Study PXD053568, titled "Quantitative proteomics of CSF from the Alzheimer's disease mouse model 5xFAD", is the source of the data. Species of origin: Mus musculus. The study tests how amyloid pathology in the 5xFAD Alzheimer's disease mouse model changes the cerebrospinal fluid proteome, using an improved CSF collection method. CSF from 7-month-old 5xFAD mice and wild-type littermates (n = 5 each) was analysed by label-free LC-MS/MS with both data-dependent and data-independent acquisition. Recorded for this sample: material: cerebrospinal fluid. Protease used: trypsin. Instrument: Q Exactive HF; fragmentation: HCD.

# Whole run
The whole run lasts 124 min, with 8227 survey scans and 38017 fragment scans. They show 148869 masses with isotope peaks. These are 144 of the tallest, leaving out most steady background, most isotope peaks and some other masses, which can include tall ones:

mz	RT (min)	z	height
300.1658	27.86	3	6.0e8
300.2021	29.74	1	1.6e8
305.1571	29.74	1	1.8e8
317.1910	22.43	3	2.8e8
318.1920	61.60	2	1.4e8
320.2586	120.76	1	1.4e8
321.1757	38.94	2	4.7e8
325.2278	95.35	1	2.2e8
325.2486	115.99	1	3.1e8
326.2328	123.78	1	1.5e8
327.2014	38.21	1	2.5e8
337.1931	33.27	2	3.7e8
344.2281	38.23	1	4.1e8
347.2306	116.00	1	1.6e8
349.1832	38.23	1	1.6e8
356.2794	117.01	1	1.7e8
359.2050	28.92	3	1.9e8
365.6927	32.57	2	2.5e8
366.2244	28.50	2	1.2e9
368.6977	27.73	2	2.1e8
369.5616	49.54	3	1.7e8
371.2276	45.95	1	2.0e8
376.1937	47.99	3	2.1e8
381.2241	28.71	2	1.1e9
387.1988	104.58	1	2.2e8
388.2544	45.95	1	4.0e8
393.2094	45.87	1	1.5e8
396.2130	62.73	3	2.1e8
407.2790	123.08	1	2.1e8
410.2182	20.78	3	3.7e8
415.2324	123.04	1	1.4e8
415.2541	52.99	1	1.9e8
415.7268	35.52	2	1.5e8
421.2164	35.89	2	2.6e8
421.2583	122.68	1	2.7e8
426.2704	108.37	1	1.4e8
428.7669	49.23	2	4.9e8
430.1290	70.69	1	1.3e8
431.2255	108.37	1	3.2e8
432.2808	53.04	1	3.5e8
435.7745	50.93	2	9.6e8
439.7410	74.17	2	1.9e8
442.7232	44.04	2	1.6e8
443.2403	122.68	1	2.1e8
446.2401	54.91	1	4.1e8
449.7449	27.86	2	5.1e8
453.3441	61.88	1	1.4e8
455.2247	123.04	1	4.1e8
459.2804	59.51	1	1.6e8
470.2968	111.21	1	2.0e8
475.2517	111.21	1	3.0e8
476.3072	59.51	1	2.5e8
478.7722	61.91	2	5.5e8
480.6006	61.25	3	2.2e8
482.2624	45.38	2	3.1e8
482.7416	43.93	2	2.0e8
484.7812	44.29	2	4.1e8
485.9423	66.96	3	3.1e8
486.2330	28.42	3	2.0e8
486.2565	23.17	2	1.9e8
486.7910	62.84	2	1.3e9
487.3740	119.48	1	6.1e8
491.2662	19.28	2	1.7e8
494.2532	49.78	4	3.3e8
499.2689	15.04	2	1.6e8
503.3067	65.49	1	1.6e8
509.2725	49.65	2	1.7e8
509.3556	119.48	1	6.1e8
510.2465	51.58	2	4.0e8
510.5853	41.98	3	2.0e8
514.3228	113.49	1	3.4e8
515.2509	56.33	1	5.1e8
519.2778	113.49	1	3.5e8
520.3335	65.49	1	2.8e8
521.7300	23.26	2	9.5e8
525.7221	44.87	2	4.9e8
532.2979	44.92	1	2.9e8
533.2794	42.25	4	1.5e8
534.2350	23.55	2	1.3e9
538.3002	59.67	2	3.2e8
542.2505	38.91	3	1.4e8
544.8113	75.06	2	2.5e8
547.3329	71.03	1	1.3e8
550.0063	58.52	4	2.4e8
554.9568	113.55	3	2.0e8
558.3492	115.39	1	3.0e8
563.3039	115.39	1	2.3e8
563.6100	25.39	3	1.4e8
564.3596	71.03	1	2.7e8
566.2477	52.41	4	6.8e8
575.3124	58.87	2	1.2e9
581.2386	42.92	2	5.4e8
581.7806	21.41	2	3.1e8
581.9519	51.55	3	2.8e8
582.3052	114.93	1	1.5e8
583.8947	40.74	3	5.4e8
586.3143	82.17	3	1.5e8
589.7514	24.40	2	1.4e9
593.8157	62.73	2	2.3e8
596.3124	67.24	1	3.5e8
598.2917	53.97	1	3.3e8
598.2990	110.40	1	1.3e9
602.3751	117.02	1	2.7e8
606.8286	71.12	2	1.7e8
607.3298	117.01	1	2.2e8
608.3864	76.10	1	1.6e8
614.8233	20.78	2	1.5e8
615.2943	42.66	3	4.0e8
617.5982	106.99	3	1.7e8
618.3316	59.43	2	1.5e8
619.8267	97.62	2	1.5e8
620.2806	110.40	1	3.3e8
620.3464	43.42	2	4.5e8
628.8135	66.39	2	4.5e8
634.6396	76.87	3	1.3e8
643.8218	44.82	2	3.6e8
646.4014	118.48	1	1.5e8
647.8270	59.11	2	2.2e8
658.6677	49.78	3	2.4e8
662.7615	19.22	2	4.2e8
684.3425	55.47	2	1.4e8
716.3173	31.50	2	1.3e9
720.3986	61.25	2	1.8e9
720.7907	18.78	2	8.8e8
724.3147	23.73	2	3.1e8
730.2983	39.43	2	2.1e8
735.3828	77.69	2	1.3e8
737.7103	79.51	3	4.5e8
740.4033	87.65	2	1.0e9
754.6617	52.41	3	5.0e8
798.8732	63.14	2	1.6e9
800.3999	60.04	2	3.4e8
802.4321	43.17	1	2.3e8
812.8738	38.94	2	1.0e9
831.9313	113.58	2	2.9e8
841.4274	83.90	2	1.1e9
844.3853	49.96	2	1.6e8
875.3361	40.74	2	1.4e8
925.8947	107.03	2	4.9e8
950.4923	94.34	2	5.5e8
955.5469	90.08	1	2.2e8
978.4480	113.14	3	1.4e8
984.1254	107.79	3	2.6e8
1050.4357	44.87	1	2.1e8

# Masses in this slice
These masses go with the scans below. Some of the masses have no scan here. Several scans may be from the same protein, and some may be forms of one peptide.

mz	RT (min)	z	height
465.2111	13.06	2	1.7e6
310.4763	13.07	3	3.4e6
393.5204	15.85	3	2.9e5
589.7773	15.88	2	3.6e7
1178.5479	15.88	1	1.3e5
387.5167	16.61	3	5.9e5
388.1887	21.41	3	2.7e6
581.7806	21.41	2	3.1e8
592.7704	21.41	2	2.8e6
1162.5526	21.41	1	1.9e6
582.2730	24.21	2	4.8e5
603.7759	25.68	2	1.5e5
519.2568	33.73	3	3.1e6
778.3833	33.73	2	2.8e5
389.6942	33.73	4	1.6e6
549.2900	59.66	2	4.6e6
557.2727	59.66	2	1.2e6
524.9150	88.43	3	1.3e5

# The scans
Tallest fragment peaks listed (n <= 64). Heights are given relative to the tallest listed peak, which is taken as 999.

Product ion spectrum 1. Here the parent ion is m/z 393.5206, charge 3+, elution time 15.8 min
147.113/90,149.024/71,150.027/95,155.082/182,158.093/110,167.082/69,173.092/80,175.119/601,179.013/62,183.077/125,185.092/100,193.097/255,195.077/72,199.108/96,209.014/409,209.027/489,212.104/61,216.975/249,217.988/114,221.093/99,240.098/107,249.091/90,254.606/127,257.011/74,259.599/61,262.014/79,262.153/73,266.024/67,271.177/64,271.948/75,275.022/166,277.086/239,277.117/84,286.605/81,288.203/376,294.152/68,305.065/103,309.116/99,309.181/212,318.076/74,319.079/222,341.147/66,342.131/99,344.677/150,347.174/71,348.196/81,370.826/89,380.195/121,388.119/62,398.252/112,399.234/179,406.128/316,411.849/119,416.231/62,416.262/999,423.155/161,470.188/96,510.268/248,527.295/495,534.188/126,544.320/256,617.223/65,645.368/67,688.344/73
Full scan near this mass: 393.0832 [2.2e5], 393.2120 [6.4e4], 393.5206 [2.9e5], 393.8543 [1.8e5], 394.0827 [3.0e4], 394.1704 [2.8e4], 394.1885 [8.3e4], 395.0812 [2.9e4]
Rank 1: M[Oxidation]EEQTQQIR
Estimated confidence: 99%
Protein: Apolipoprotein E (Apoe, P08226)
Peak identities:
147.113/90 (none),149.024/71 (none),150.027/95 (none),155.082/182 (none),158.093/110 (y1-NH3),167.082/69 (none),173.092/80 (none),175.119/601 (y1),179.013/62 (none),183.077/125 (none),185.092/100 (none),193.097/255 (none),195.077/72 (none),199.108/96 (none),209.014/409 (none),209.027/489 (none),212.104/61 (none),216.975/249 (none),217.988/114 (none),221.093/99 (none),240.098/107 (none),249.091/90 (a2),254.606/127 (none),257.011/74 (none),259.599/61 (none),262.014/79 (none),262.153/73 (none),266.024/67 (none),271.177/64 (y2-NH3),271.948/75 (none),275.022/166 (none),277.086/239 (b2),277.117/84 (none),286.605/81 (none),288.203/376 (y2),294.152/68 (none),305.065/103 (none),309.116/99 (none),309.181/212 (none),318.076/74 (none),319.079/222 (none),341.147/66 (none),342.131/99 (b3-CH4SO),344.677/150 (none),347.174/71 (none),348.196/81 (none),370.826/89 (none),380.195/121 (none),388.119/62 (b3-H2O),398.252/112 (y3-H2O),399.234/179 (y3-NH3),406.128/316 (b3),411.849/119 (none),416.231/62 (none),416.262/999 (y3),423.155/161 (none),470.188/96 (b4-CH4SO),510.268/248 (none),527.295/495 (y4-NH3),534.188/126 (b4),544.320/256 (y4),617.223/65 (b5-H2O),645.368/67 (y5),688.344/73 (none)

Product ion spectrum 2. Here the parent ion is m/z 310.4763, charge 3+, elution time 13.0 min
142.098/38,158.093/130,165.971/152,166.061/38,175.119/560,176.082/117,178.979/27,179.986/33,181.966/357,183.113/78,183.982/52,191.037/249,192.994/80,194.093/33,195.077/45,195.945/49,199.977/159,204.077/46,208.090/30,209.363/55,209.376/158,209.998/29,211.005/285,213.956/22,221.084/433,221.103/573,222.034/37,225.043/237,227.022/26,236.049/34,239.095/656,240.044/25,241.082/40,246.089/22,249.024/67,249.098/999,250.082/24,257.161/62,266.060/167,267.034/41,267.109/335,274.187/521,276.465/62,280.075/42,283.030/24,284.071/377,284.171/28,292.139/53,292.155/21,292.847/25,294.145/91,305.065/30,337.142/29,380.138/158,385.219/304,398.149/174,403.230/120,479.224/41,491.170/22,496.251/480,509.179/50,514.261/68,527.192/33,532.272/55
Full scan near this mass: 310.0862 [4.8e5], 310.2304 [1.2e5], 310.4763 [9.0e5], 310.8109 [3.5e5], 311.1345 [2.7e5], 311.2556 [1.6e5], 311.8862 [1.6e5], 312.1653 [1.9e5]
Rank 1: EHMEEVR
Estimated confidence: 99%
Protein: Apolipoprotein E (Apoe, P08226)
Peak identities:
142.098/38 (none),158.093/130 (y1-NH3),165.971/152 (none),166.061/38 (none),175.119/560 (y1),176.082/117 (none),178.979/27 (none),179.986/33 (none),181.966/357 (none),183.113/78 (none),183.982/52 (none),191.037/249 (none),192.994/80 (none),194.093/33 (none),195.077/45 (none),195.945/49 (none),199.977/159 (none),204.077/46 (none),208.090/30 (none),209.363/55 (none),209.376/158 (none),209.998/29 (none),211.005/285 (none),213.956/22 (none),221.084/433 (none),221.103/573 (none),222.034/37 (none),225.043/237 (none),227.022/26 (none),236.049/34 (none),239.095/656 (none),240.044/25 (none),241.082/40 (none),246.089/22 (none),249.024/67 (none),249.098/999 (b2-H2O),250.082/24 (none),257.161/62 (y2-NH3),266.060/167 (none),267.034/41 (none),267.109/335 (b2),274.187/521 (y2),276.465/62 (none),280.075/42 (none),283.030/24 (none),284.071/377 (none),284.171/28 (none),292.139/53 (none),292.155/21 (none),292.847/25 (none),294.145/91 (none),305.065/30 (none),337.142/29 (none),380.138/158 (b3-H2O),385.219/304 (y3-H2O),398.149/174 (b3),403.230/120 (y3),479.224/41 (none),491.170/22 (none),496.251/480 (none),509.179/50 (b4-H2O),514.261/68 (y4-H2O),527.192/33 (b4),532.272/55 (y4)

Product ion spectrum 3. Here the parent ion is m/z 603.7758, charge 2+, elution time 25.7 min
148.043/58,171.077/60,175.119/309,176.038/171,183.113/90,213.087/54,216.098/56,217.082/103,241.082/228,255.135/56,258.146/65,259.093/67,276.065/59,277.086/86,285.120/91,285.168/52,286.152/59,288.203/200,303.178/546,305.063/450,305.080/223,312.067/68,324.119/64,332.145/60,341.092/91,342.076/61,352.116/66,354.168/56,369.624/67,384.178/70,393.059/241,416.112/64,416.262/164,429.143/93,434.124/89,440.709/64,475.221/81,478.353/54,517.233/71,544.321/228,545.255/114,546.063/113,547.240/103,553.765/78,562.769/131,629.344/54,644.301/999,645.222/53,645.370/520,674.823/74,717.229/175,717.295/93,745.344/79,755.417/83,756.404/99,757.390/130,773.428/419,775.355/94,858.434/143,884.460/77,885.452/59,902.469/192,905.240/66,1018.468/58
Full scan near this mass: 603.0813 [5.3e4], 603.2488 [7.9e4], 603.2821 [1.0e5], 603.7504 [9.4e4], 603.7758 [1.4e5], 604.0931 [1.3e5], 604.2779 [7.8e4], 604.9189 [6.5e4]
Against scan 1, the neutral mass is about 28.00 Da heavier. Shared peaks include that scan's y1, y2, y3, y4 and y5. Shifted by that mass: that scan's b2 to 305.080, b3 to 434.124.
Rank 1: [Formyl]-M[Oxidation]EEQTQQIR
Estimated confidence: 90%
Protein: Apolipoprotein E (Apoe, P08226)
Peak identities:
148.043/58 (a1),171.077/60 (none),175.119/309 (y1),176.038/171 (b1),183.113/90 (none),213.087/54 (none),216.098/56 (none),217.082/103 (none),241.082/228 (b2-CH4SO),255.135/56 (none),258.146/65 (none),259.093/67 (none),276.065/59 (none),277.086/86 (a2),285.120/91 (none),285.168/52 (none),286.152/59 (none),288.203/200 (y2),303.178/546 (none),305.063/450 (none),305.080/223 (b2),312.067/68 (none),324.119/64 (none),332.145/60 (none),341.092/91 (none),342.076/61 (none),352.116/66 (none),354.168/56 (none),369.624/67 (none),384.178/70 (none),393.059/241 (none),416.112/64 (b3-H2O),416.262/164 (y3),429.143/93 (none),434.124/89 (b3),440.709/64 (none),475.221/81 (none),478.353/54 (none),517.233/71 (none),544.321/228 (y4),545.255/114 (none),546.063/113 (none),547.240/103 (none),553.765/78 (none),562.769/131 (none),629.344/54 (none),644.301/999 (none),645.222/53 (b5-H2O),645.370/520 (y5),674.823/74 (none),717.229/175 (none),717.295/93 (none),745.344/79 (none),755.417/83 (y6-H2O),756.404/99 (y6-NH3),757.390/130 (none),773.428/419 (y6),775.355/94 (none),858.434/143 (none),884.460/77 (y7-H2O),885.452/59 (y7-NH3),902.469/192 (y7),905.240/66 (none),1018.468/58 (none)

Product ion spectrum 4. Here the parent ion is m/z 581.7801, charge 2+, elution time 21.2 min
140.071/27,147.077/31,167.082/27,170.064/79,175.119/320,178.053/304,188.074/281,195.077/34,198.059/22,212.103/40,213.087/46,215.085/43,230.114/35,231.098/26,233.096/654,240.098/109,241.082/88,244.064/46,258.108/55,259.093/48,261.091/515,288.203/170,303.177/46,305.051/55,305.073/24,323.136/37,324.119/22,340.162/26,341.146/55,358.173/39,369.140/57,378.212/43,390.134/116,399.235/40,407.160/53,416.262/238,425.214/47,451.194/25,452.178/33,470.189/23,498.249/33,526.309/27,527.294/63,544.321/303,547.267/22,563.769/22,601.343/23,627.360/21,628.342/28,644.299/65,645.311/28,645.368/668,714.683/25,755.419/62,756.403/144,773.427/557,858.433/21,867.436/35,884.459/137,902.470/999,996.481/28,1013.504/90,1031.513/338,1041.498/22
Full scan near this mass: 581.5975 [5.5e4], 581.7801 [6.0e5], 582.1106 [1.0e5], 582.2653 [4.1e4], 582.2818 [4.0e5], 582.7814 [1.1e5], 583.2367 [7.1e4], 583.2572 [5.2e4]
Relative to scan 1, the neutral mass is about 15.99 Da lighter. The peaks in common include that scan's y1, y2, y3, y4 and y5. Moved by the same mass: that scan's b2 to 261.091, b3 to 390.134.
Rank 1: MEEQTQQIR
Estimated confidence: 99%
Protein: Apolipoprotein E (Apoe, P08226)
Peak identities:
140.071/27 (none),147.077/31 (none),167.082/27 (none),170.064/79 (none),175.119/320 (y1),178.053/304 (none),188.074/281 (none),195.077/34 (none),198.059/22 (none),212.103/40 (int(QT-H2O)),213.087/46 (none),215.085/43 (none),230.114/35 (int(QT)),231.098/26 (int(EE-CO)),233.096/654 (a2),240.098/109 (int(EQ-H2O)),241.082/88 (int(EE-H2O)),244.064/46 (none),258.108/55 (int(EQ)),259.093/48 (int(EE)),261.091/515 (b2),288.203/170 (y2),303.177/46 (none),305.051/55 (none),305.073/24 (none),323.136/37 (none),324.119/22 (none),340.162/26 (int(QTQ-H2O)),341.146/55 (none),358.173/39 (int(QTQ)),369.140/57 (none),378.212/43 (y6-H2O++),390.134/116 (b3),399.235/40 (y3-NH3),407.160/53 (none),416.262/238 (y3),425.214/47 (none),451.194/25 (none),452.178/33 (none),470.189/23 (none),498.249/33 (none),526.309/27 (y4-H2O),527.294/63 (y4-NH3),544.321/303 (y4),547.267/22 (none),563.769/22 (none),601.343/23 (none),627.360/21 (y5-H2O),628.342/28 (y5-NH3),644.299/65 (none),645.311/28 (none),645.368/668 (y5),714.683/25 (none),755.419/62 (y6-H2O),756.403/144 (y6-NH3),773.427/557 (y6),858.433/21 (none),867.436/35 (none),884.459/137 (y7-H2O),902.470/999 (y7),996.481/28 (none),1013.504/90 (y8-H2O),1031.513/338 (y8),1041.498/22 (none)

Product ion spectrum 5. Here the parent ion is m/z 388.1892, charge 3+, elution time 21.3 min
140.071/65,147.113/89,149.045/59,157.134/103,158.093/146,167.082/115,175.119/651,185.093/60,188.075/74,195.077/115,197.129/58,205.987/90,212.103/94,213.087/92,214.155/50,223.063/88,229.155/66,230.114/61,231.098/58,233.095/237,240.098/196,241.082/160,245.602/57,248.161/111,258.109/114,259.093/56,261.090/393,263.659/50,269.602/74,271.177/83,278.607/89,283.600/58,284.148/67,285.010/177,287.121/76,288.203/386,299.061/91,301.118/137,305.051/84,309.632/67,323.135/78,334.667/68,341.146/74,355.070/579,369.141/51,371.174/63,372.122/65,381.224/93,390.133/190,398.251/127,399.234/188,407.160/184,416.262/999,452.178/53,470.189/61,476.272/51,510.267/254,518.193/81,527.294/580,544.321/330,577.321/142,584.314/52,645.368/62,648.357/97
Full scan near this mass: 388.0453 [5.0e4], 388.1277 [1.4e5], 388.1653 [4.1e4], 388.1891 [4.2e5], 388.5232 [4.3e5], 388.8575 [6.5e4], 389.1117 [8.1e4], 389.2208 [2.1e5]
The same neutral mass as scan 4, at another charge and at about the same time. Shared peaks include that scan's b2, b3, y1, y2, y3, y4 and y5.
Rank 1: MEEQTQQIR
Estimated confidence: 99%
Protein: Apolipoprotein E (Apoe, P08226)
Peak identities:
140.071/65 (none),147.113/89 (none),149.045/59 (none),157.134/103 (none),158.093/146 (y1-NH3),167.082/115 (none),175.119/651 (y1),185.093/60 (none),188.075/74 (none),195.077/115 (none),197.129/58 (none),205.987/90 (none),212.103/94 (int(QT-H2O)),213.087/92 (none),214.155/50 (none),223.063/88 (none),229.155/66 (none),230.114/61 (int(QT)),231.098/58 (int(EE-CO)),233.095/237 (a2),240.098/196 (int(EQ-H2O)),241.082/160 (int(EE-H2O)),245.602/57 (none),248.161/111 (none),258.109/114 (int(EQ)),259.093/56 (int(EE)),261.090/393 (b2),263.659/50 (none),269.602/74 (none),271.177/83 (y2-NH3),278.607/89 (none),283.600/58 (none),284.148/67 (none),285.010/177 (none),287.121/76 (none),288.203/386 (y2),299.061/91 (none),301.118/137 (none),305.051/84 (none),309.632/67 (none),323.135/78 (none),334.667/68 (none),341.146/74 (none),355.070/579 (none),369.141/51 (none),371.174/63 (none),372.122/65 (b3-H2O),381.224/93 (none),390.133/190 (b3),398.251/127 (y3-H2O),399.234/188 (y3-NH3),407.160/184 (none),416.262/999 (y3),452.178/53 (none),470.189/61 (none),476.272/51 (none),510.267/254 (none),518.193/81 (b4),527.294/580 (y4-NH3),544.321/330 (y4),577.321/142 (none),584.314/52 (none),645.368/62 (y5),648.357/97 (none)

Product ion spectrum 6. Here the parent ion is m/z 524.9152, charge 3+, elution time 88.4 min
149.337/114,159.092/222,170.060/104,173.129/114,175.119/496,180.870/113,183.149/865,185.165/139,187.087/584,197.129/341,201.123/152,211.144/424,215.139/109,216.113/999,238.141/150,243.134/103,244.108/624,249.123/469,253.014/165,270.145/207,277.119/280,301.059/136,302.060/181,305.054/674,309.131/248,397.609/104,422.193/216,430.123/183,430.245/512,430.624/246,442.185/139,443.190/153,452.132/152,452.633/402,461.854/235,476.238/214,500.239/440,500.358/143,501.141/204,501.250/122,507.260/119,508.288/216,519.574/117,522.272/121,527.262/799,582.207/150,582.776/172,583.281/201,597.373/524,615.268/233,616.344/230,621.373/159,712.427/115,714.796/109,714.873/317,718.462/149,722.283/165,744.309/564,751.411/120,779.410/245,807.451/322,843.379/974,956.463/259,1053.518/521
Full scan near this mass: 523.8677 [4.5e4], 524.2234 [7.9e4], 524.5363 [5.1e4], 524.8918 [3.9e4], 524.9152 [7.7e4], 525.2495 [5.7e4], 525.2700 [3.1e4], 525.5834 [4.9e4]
Rank 1: GWFEPIVEDMH[Carbamidomethyl]R
Estimated confidence: 55%
Runners-up: GWFEPIVEDM[Carbamidomethyl]HR (prob. 15%)
The site of the modification is ambiguous.
Protein: Apolipoprotein E (Apoe, P08226), if the peptide is right
Peak identities (best match):
149.337/114 (none),159.092/222 (immonium W),170.060/104 (none),173.129/114 (none),175.119/496 (y1),180.870/113 (none),183.149/865 (none),185.165/139 (none),187.087/584 (none),197.129/341 (none),201.123/152 (none),211.144/424 (none),215.139/109 (none),216.113/999 (a2),238.141/150 (none),243.134/103 (none),244.108/624 (b2),249.123/469 (none),253.014/165 (none),270.145/207 (none),277.119/280 (none),301.059/136 (none),302.060/181 (none),305.054/674 (none),309.131/248 (none),397.609/104 (none),422.193/216 (y6++),430.123/183 (none),430.245/512 (none),430.624/246 (none),442.185/139 (none),443.190/153 (none),452.132/152 (none),452.633/402 (none),461.854/235 (none),476.238/214 (none),500.239/440 (y3),500.358/143 (none),501.141/204 (none),501.250/122 (none),507.260/119 (none),508.288/216 (none),519.574/117 (none),522.272/121 (none),527.262/799 (y8++),582.207/150 (none),582.776/172 (y9-H2O++),583.281/201 (y9-H2O++ isotope),597.373/524 (none),615.268/233 (y4),616.344/230 (none),621.373/159 (none),712.427/115 (none),714.796/109 (none),714.873/317 (none),718.462/149 (none),722.283/165 (none),744.309/564 (y5),751.411/120 (none),779.410/245 (none),807.451/322 (none),843.379/974 (y6),956.463/259 (y7),1053.518/521 (y8)

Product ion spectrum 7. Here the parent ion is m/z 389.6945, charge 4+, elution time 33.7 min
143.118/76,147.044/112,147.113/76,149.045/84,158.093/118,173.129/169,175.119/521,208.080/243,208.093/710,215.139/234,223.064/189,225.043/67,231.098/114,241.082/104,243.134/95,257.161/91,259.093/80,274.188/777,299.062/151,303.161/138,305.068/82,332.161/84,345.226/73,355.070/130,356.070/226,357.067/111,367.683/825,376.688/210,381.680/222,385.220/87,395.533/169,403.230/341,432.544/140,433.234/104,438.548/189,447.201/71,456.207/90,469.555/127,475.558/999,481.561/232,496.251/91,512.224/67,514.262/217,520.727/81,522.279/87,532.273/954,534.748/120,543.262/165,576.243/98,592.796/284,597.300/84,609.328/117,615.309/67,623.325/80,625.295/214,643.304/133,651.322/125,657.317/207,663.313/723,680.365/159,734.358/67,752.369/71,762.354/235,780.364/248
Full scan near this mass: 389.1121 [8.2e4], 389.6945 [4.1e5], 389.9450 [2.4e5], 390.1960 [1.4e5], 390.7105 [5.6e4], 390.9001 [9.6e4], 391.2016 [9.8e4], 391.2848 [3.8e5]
Compared with scan 2, this peptide measures about 626.34 Da heavier. Shared peaks include scan 2's y1, y2, y3 and y4.
Rank 1: LEEVREHMEEVR
Estimated confidence: 99%
Protein: Apolipoprotein E (Apoe, P08226)
Peak identities:
143.118/76 (none),147.044/112 (none),147.113/76 (none),149.045/84 (none),158.093/118 (y1-NH3),173.129/169 (none),175.119/521 (y1),208.080/243 (none),208.093/710 (none),215.139/234 (a2),223.064/189 (none),225.043/67 (none),231.098/114 (int(EE-CO)),241.082/104 (int(EE-H2O)),243.134/95 (b2),257.161/91 (y2-NH3),259.093/80 (int(EE)),274.188/777 (y2),299.062/151 (none),303.161/138 (none),305.068/82 (none),332.161/84 (y5++),345.226/73 (none),355.070/130 (none),356.070/226 (none),357.067/111 (none),367.683/825 (none),376.688/210 (none),381.680/222 (none),385.220/87 (y3-H2O),395.533/169 (y9+++),403.230/341 (y3),432.544/140 (none),433.234/104 (none),438.548/189 (y10+++),447.201/71 (none),456.207/90 (y7-H2O++),469.555/127 (none),475.558/999 (none),481.561/232 (y11+++),496.251/91 (none),512.224/67 (none),514.262/217 (y4-H2O),520.727/81 (none),522.279/87 (int(VREH)),532.273/954 (y4),534.748/120 (y8-NH3++),543.262/165 (y8++),576.243/98 (none),592.796/284 (y9++),597.300/84 (none),609.328/117 (none),615.309/67 (none),623.325/80 (none),625.295/214 (none),643.304/133 (none),651.322/125 (none),657.317/207 (y10++),663.313/723 (y5),680.365/159 (none),734.358/67 (none),752.369/71 (none),762.354/235 (none),780.364/248 (none)

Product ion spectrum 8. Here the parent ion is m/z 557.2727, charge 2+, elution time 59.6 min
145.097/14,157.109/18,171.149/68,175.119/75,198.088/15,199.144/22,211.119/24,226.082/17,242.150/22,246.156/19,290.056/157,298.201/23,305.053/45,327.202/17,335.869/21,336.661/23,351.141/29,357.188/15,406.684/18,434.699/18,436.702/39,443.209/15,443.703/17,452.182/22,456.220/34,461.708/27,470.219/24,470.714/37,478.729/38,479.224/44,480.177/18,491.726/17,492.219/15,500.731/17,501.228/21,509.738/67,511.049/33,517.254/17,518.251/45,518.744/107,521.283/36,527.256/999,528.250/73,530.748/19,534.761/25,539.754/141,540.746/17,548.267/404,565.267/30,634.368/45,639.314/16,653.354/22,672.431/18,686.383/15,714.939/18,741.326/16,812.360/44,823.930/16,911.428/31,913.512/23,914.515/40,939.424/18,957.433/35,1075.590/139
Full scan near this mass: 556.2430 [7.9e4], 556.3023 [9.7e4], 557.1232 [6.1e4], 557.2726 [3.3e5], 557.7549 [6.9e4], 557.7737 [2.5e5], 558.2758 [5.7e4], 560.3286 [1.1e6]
Rank 1: LQAEIFQAR + a calcium ion in place of two protons (+37.947 Da) (site open)
Estimated confidence: 70%
Protein: Apolipoprotein E (Apoe, P08226), if the peptide is right
Peak identities:
145.097/14 (none),157.109/18 (y1-H2O),171.149/68 (none),175.119/75 (y1),198.088/15 (none),199.144/22 (none),211.119/24 (none),226.082/17 (none),242.150/22 (b2),246.156/19 (y2),290.056/157 (none),298.201/23 (none),305.053/45 (none),327.202/17 (none),335.869/21 (none),336.661/23 (none),351.141/29 (none),357.188/15 (y3-NH3),406.684/18 (none),434.699/18 (none),436.702/39 (y7++),443.209/15 (none),443.703/17 (none),452.182/22 (a4),456.220/34 (none),461.708/27 (none),470.219/24 (none),470.714/37 (none),478.729/38 (none),479.224/44 (none),480.177/18 (b4),491.726/17 (y8-H2O++),492.219/15 (y8-NH3++),500.731/17 (y8++),501.228/21 (y8++ isotope),509.738/67 (none),511.049/33 (none),517.254/17 (none),518.251/45 (none),518.744/107 (none),521.283/36 (y4),527.256/999 (none),528.250/73 (none),530.748/19 (none),534.761/25 (none),539.754/141 (none),540.746/17 (none),548.267/404 (parent-H2O++),565.267/30 (none),634.368/45 (y5),639.314/16 (none),653.354/22 (none),672.431/18 (none),686.383/15 (none),714.939/18 (none),741.326/16 (none),812.360/44 (none),823.930/16 (none),911.428/31 (a8),913.512/23 (none),914.515/40 (none),939.424/18 (b8),957.433/35 (none),1075.590/139 (none)

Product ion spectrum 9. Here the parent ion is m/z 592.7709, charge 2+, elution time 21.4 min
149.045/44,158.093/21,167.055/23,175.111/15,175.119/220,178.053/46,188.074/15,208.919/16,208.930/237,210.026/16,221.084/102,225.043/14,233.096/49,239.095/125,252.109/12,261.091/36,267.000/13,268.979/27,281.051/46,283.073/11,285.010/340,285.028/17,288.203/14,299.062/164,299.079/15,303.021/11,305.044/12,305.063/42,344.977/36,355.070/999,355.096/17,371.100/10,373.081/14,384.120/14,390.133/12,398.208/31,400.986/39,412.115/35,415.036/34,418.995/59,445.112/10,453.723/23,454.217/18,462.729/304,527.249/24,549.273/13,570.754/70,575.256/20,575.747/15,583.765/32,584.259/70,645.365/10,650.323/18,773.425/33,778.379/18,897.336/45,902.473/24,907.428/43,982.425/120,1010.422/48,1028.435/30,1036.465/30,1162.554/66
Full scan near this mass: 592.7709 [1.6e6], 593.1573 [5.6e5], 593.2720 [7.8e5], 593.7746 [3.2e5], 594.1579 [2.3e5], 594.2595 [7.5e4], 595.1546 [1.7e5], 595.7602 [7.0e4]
Relative to scan 5, the neutral mass is about 21.98 Da heavier. The peaks in common include that scan's y1, y2 and y5. Moved by the same mass: scan 5's b2 to 283.073, b3 to 412.115.
Rank 1: MEEQTQQIR with a sodium ion in place of a proton (+21.982 Da) (unlocalised)
Estimated confidence: 90%
Protein: Apolipoprotein E (Apoe, P08226)
Peak identities:
149.045/44 (none),158.093/21 (y1-NH3),167.055/23 (none),175.111/15 (none),175.119/220 (y1),178.053/46 (none),188.074/15 (none),208.919/16 (none),208.930/237 (none),210.026/16 (none),221.084/102 (none),225.043/14 (none),233.096/49 (none),239.095/125 (none),252.109/12 (none),261.091/36 (none),267.000/13 (none),268.979/27 (none),281.051/46 (none),283.073/11 (b2),285.010/340 (none),285.028/17 (none),288.203/14 (y2),299.062/164 (none),299.079/15 (none),303.021/11 (none),305.044/12 (none),305.063/42 (none),344.977/36 (none),355.070/999 (none),355.096/17 (none),371.100/10 (none),373.081/14 (none),384.120/14 (a3),390.133/12 (none),398.208/31 (none),400.986/39 (none),412.115/35 (b3),415.036/34 (none),418.995/59 (none),445.112/10 (none),453.723/23 (none),454.217/18 (none),462.729/304 (none),527.249/24 (y8++),549.273/13 (none),570.754/70 (none),575.256/20 (none),575.747/15 (none),583.765/32 (parent-H2O++),584.259/70 (parent-NH3++),645.365/10 (y5),650.323/18 (none),773.425/33 (y6),778.379/18 (none),897.336/45 (b7),902.473/24 (y7),907.428/43 (none),982.425/120 (a8),1010.422/48 (b8),1028.435/30 (none),1036.465/30 (y8-NH3),1162.554/66 (none)

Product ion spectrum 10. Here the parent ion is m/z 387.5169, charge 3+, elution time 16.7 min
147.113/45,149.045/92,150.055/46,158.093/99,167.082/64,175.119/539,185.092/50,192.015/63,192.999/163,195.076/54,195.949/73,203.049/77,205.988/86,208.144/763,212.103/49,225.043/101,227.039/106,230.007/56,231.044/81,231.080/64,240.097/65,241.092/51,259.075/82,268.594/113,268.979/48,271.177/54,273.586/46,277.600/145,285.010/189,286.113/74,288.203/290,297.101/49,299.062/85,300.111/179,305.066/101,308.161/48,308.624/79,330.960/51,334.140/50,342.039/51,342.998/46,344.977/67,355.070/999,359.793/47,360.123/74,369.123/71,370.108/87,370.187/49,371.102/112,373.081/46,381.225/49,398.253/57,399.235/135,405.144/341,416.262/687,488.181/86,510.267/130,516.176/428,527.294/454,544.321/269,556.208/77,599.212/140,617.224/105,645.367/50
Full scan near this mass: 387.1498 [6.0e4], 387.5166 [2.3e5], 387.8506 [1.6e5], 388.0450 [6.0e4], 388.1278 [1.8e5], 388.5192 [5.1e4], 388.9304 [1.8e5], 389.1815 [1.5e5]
Compared with scan 1, the neutral mass is about 18.01 Da lighter. Recurring here: scan 1's y1, y2, y3, y4 and y5. Moved by the same mass: that scan's b2 to 259.075, b4 to 516.176.
Rank 1: M[Oxidation]E[Dehydrated]EQTQQIR
Estimated confidence: 75%
Runners-up: M[Oxidation]EE[Dehydrated]QTQQIR (prob. 15%)
The site of the modification is ambiguous.
Protein: Apolipoprotein E (Apoe, P08226)
Peak identities (best match):
147.113/45 (none),149.045/92 (none),150.055/46 (none),158.093/99 (y1-NH3),167.082/64 (none),175.119/539 (y1),185.092/50 (none),192.015/63 (none),192.999/163 (none),195.076/54 (b2-CH4SO),195.949/73 (none),203.049/77 (none),205.988/86 (none),208.144/763 (none),212.103/49 (none),225.043/101 (none),227.039/106 (none),230.007/56 (none),231.044/81 (none),231.080/64 (a2),240.097/65 (none),241.092/51 (none),259.075/82 (b2),268.594/113 (none),268.979/48 (none),271.177/54 (y2-NH3),273.586/46 (none),277.600/145 (none),285.010/189 (none),286.113/74 (none),288.203/290 (y2),297.101/49 (none),299.062/85 (none),300.111/179 (none),305.066/101 (none),308.161/48 (none),308.624/79 (none),330.960/51 (none),334.140/50 (none),342.039/51 (none),342.998/46 (none),344.977/67 (none),355.070/999 (none),359.793/47 (none),360.123/74 (a3),369.123/71 (none),370.108/87 (b3-H2O),370.187/49 (none),371.102/112 (none),373.081/46 (none),381.225/49 (none),398.253/57 (y3-H2O),399.235/135 (y3-NH3),405.144/341 (none),416.262/687 (y3),488.181/86 (a4),510.267/130 (none),516.176/428 (b4),527.294/454 (y4-NH3),544.321/269 (y4),556.208/77 (none),599.212/140 (b5-H2O),617.224/105 (b5),645.367/50 (y5)

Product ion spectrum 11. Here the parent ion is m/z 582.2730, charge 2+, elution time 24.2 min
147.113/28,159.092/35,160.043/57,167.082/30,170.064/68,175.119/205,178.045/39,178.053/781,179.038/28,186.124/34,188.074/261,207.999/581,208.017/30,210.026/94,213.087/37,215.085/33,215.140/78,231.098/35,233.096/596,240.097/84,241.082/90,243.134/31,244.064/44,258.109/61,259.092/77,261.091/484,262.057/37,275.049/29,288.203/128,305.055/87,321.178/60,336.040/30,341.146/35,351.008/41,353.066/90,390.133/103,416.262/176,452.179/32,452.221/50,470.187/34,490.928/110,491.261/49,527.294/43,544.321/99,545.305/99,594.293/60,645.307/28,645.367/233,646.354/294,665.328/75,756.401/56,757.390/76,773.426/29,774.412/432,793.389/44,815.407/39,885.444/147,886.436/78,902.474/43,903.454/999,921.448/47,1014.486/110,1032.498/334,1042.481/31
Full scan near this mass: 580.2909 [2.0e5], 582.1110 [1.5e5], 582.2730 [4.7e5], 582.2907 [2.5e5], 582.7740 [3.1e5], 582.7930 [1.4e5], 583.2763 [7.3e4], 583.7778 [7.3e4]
Relative to scan 5, the neutral mass is about 0.99 Da heavier. Shared peaks include that scan's b2, b3, y1, y2 and y3. Moved by the same mass: that scan's y4 to 545.305, y5 to 646.354.
Rank 1: MEEQTQ[Deamidated]QIR
Estimated confidence: 55%
Runners-up: MEEQ[Deamidated]TQQIR (prob. 45%)
The site of the modification is ambiguous.
Protein: Apolipoprotein E (Apoe, P08226)
Peak identities (best match):
147.113/28 (none),159.092/35 (none),160.043/57 (none),167.082/30 (none),170.064/68 (none),175.119/205 (y1),178.045/39 (none),178.053/781 (none),179.038/28 (none),186.124/34 (none),188.074/261 (none),207.999/581 (none),208.017/30 (none),210.026/94 (none),213.087/37 (int(TQ[Deamidated]-H2O)),215.085/33 (none),215.140/78 (none),231.098/35 (int(TQ[Deamidated])),233.096/596 (a2),240.097/84 (int(EQ-H2O)),241.082/90 (int(EE-H2O)),243.134/31 (none),244.064/44 (none),258.109/61 (int(EQ)),259.092/77 (int(EE)),261.091/484 (b2),262.057/37 (none),275.049/29 (none),288.203/128 (y2),305.055/87 (none),321.178/60 (none),336.040/30 (none),341.146/35 (none),351.008/41 (none),353.066/90 (none),390.133/103 (b3),416.262/176 (y3),452.179/32 (none),452.221/50 (none),470.187/34 (none),490.928/110 (none),491.261/49 (none),527.294/43 (y4-H2O),544.321/99 (none),545.305/99 (y4),594.293/60 (none),645.307/28 (none),645.367/233 (none),646.354/294 (y5),665.328/75 (none),756.401/56 (y6-H2O),757.390/76 (y6-NH3),773.426/29 (none),774.412/432 (y6),793.389/44 (none),815.407/39 (none),885.444/147 (y7-H2O),886.436/78 (y7-NH3),902.474/43 (none),903.454/999 (y7),921.448/47 (none),1014.486/110 (y8-H2O),1032.498/334 (y8),1042.481/31 (none)

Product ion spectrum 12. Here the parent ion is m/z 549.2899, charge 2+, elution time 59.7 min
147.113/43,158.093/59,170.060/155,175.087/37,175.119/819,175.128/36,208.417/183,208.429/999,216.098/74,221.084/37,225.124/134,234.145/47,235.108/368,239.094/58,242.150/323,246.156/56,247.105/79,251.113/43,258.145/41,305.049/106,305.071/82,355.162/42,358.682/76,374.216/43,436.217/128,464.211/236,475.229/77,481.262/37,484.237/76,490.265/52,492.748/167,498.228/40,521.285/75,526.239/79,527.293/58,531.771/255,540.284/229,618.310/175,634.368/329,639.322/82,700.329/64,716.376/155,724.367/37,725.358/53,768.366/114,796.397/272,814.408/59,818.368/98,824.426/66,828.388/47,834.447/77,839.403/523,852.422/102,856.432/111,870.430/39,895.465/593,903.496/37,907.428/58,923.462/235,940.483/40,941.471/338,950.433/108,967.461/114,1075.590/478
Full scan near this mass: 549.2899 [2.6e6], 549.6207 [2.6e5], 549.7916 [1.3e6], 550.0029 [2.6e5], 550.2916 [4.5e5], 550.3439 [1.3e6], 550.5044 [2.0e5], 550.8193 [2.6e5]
Rank 1: LQAEIFQAR with a sodium ion in place of a proton (+21.982 Da); the site is not settled
Estimated confidence: 90%
Protein: Apolipoprotein E (Apoe, P08226)
Peak identities:
147.113/43 (none),158.093/59 (y1-NH3),170.060/155 (none),175.087/37 (none),175.119/819 (y1),175.128/36 (none),208.417/183 (none),208.429/999 (none),216.098/74 (none),221.084/37 (none),225.124/134 (b2-NH3),234.145/47 (none),235.108/368 (none),239.094/58 (none),242.150/323 (b2),246.156/56 (y2),247.105/79 (none),251.113/43 (none),258.145/41 (none),305.049/106 (none),305.071/82 (none),355.162/42 (none),358.682/76 (none),374.216/43 (y3),436.217/128 (a4),464.211/236 (b4),475.229/77 (none),481.262/37 (none),484.237/76 (y8-NH3++),490.265/52 (none),492.748/167 (y8++),498.228/40 (none),521.285/75 (y4),526.239/79 (none),527.293/58 (none),531.771/255 (none),540.284/229 (parent-H2O++),618.310/175 (none),634.368/329 (y5),639.322/82 (none),700.329/64 (none),716.376/155 (none),724.367/37 (b6),725.358/53 (none),768.366/114 (y6-NH3),796.397/272 (none),814.408/59 (none),818.368/98 (none),824.426/66 (a7),828.388/47 (none),834.447/77 (none),839.403/523 (y7-NH3),852.422/102 (b7),856.432/111 (y7),870.430/39 (none),895.465/593 (a8),903.496/37 (none),907.428/58 (none),923.462/235 (b8),940.483/40 (none),941.471/338 (none),950.433/108 (none),967.461/114 (y8-NH3),1075.590/478 (none)

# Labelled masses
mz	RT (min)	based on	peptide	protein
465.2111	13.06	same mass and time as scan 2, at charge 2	EHMEEVR	Apoe
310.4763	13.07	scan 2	EHMEEVR	Apoe
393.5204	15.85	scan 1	M[Oxidation]EEQTQQIR	Apoe
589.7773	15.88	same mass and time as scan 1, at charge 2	M[Oxidation]EEQTQQIR	Apoe
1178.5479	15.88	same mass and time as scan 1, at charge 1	M[Oxidation]EEQTQQIR	Apoe
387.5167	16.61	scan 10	M[Oxidation]E[Dehydrated]EQTQQIR (site uncertain)	Apoe
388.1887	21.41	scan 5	MEEQTQQIR	Apoe
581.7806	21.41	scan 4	MEEQTQQIR	Apoe
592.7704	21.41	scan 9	MEEQTQQIR plus a sodium ion in place of a proton (+21.982 Da), site not determined	Apoe
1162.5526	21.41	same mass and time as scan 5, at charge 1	MEEQTQQIR	Apoe
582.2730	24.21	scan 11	MEEQTQ[Deamidated]QIR (site uncertain)	Apoe
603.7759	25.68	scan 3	[Formyl]-M[Oxidation]EEQTQQIR	Apoe
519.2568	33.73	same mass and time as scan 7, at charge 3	LEEVREHMEEVR	Apoe
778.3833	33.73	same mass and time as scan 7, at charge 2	LEEVREHMEEVR	Apoe
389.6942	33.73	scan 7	LEEVREHMEEVR	Apoe
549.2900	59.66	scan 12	LQAEIFQAR with a sodium ion in place of a proton (+21.982 Da) (unlocalised)	Apoe
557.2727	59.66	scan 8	LQAEIFQAR + a calcium ion in place of two protons (+37.947 Da) (site open) (uncertain)	Apoe, if the peptide is right
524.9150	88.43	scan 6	GWFEPIVEDMH[Carbamidomethyl]R (uncertain)	Apoe, if the peptide is right

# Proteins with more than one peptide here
- Scans 1, 2, 3, 4, 5, 7, 9, 10, 11 and 12: 4 peptides of Apolipoprotein E (Apoe, P08226). These scans cover residues 239-250 and 253-270 of its 311 residues. Scans 6 and 8 may belong here too.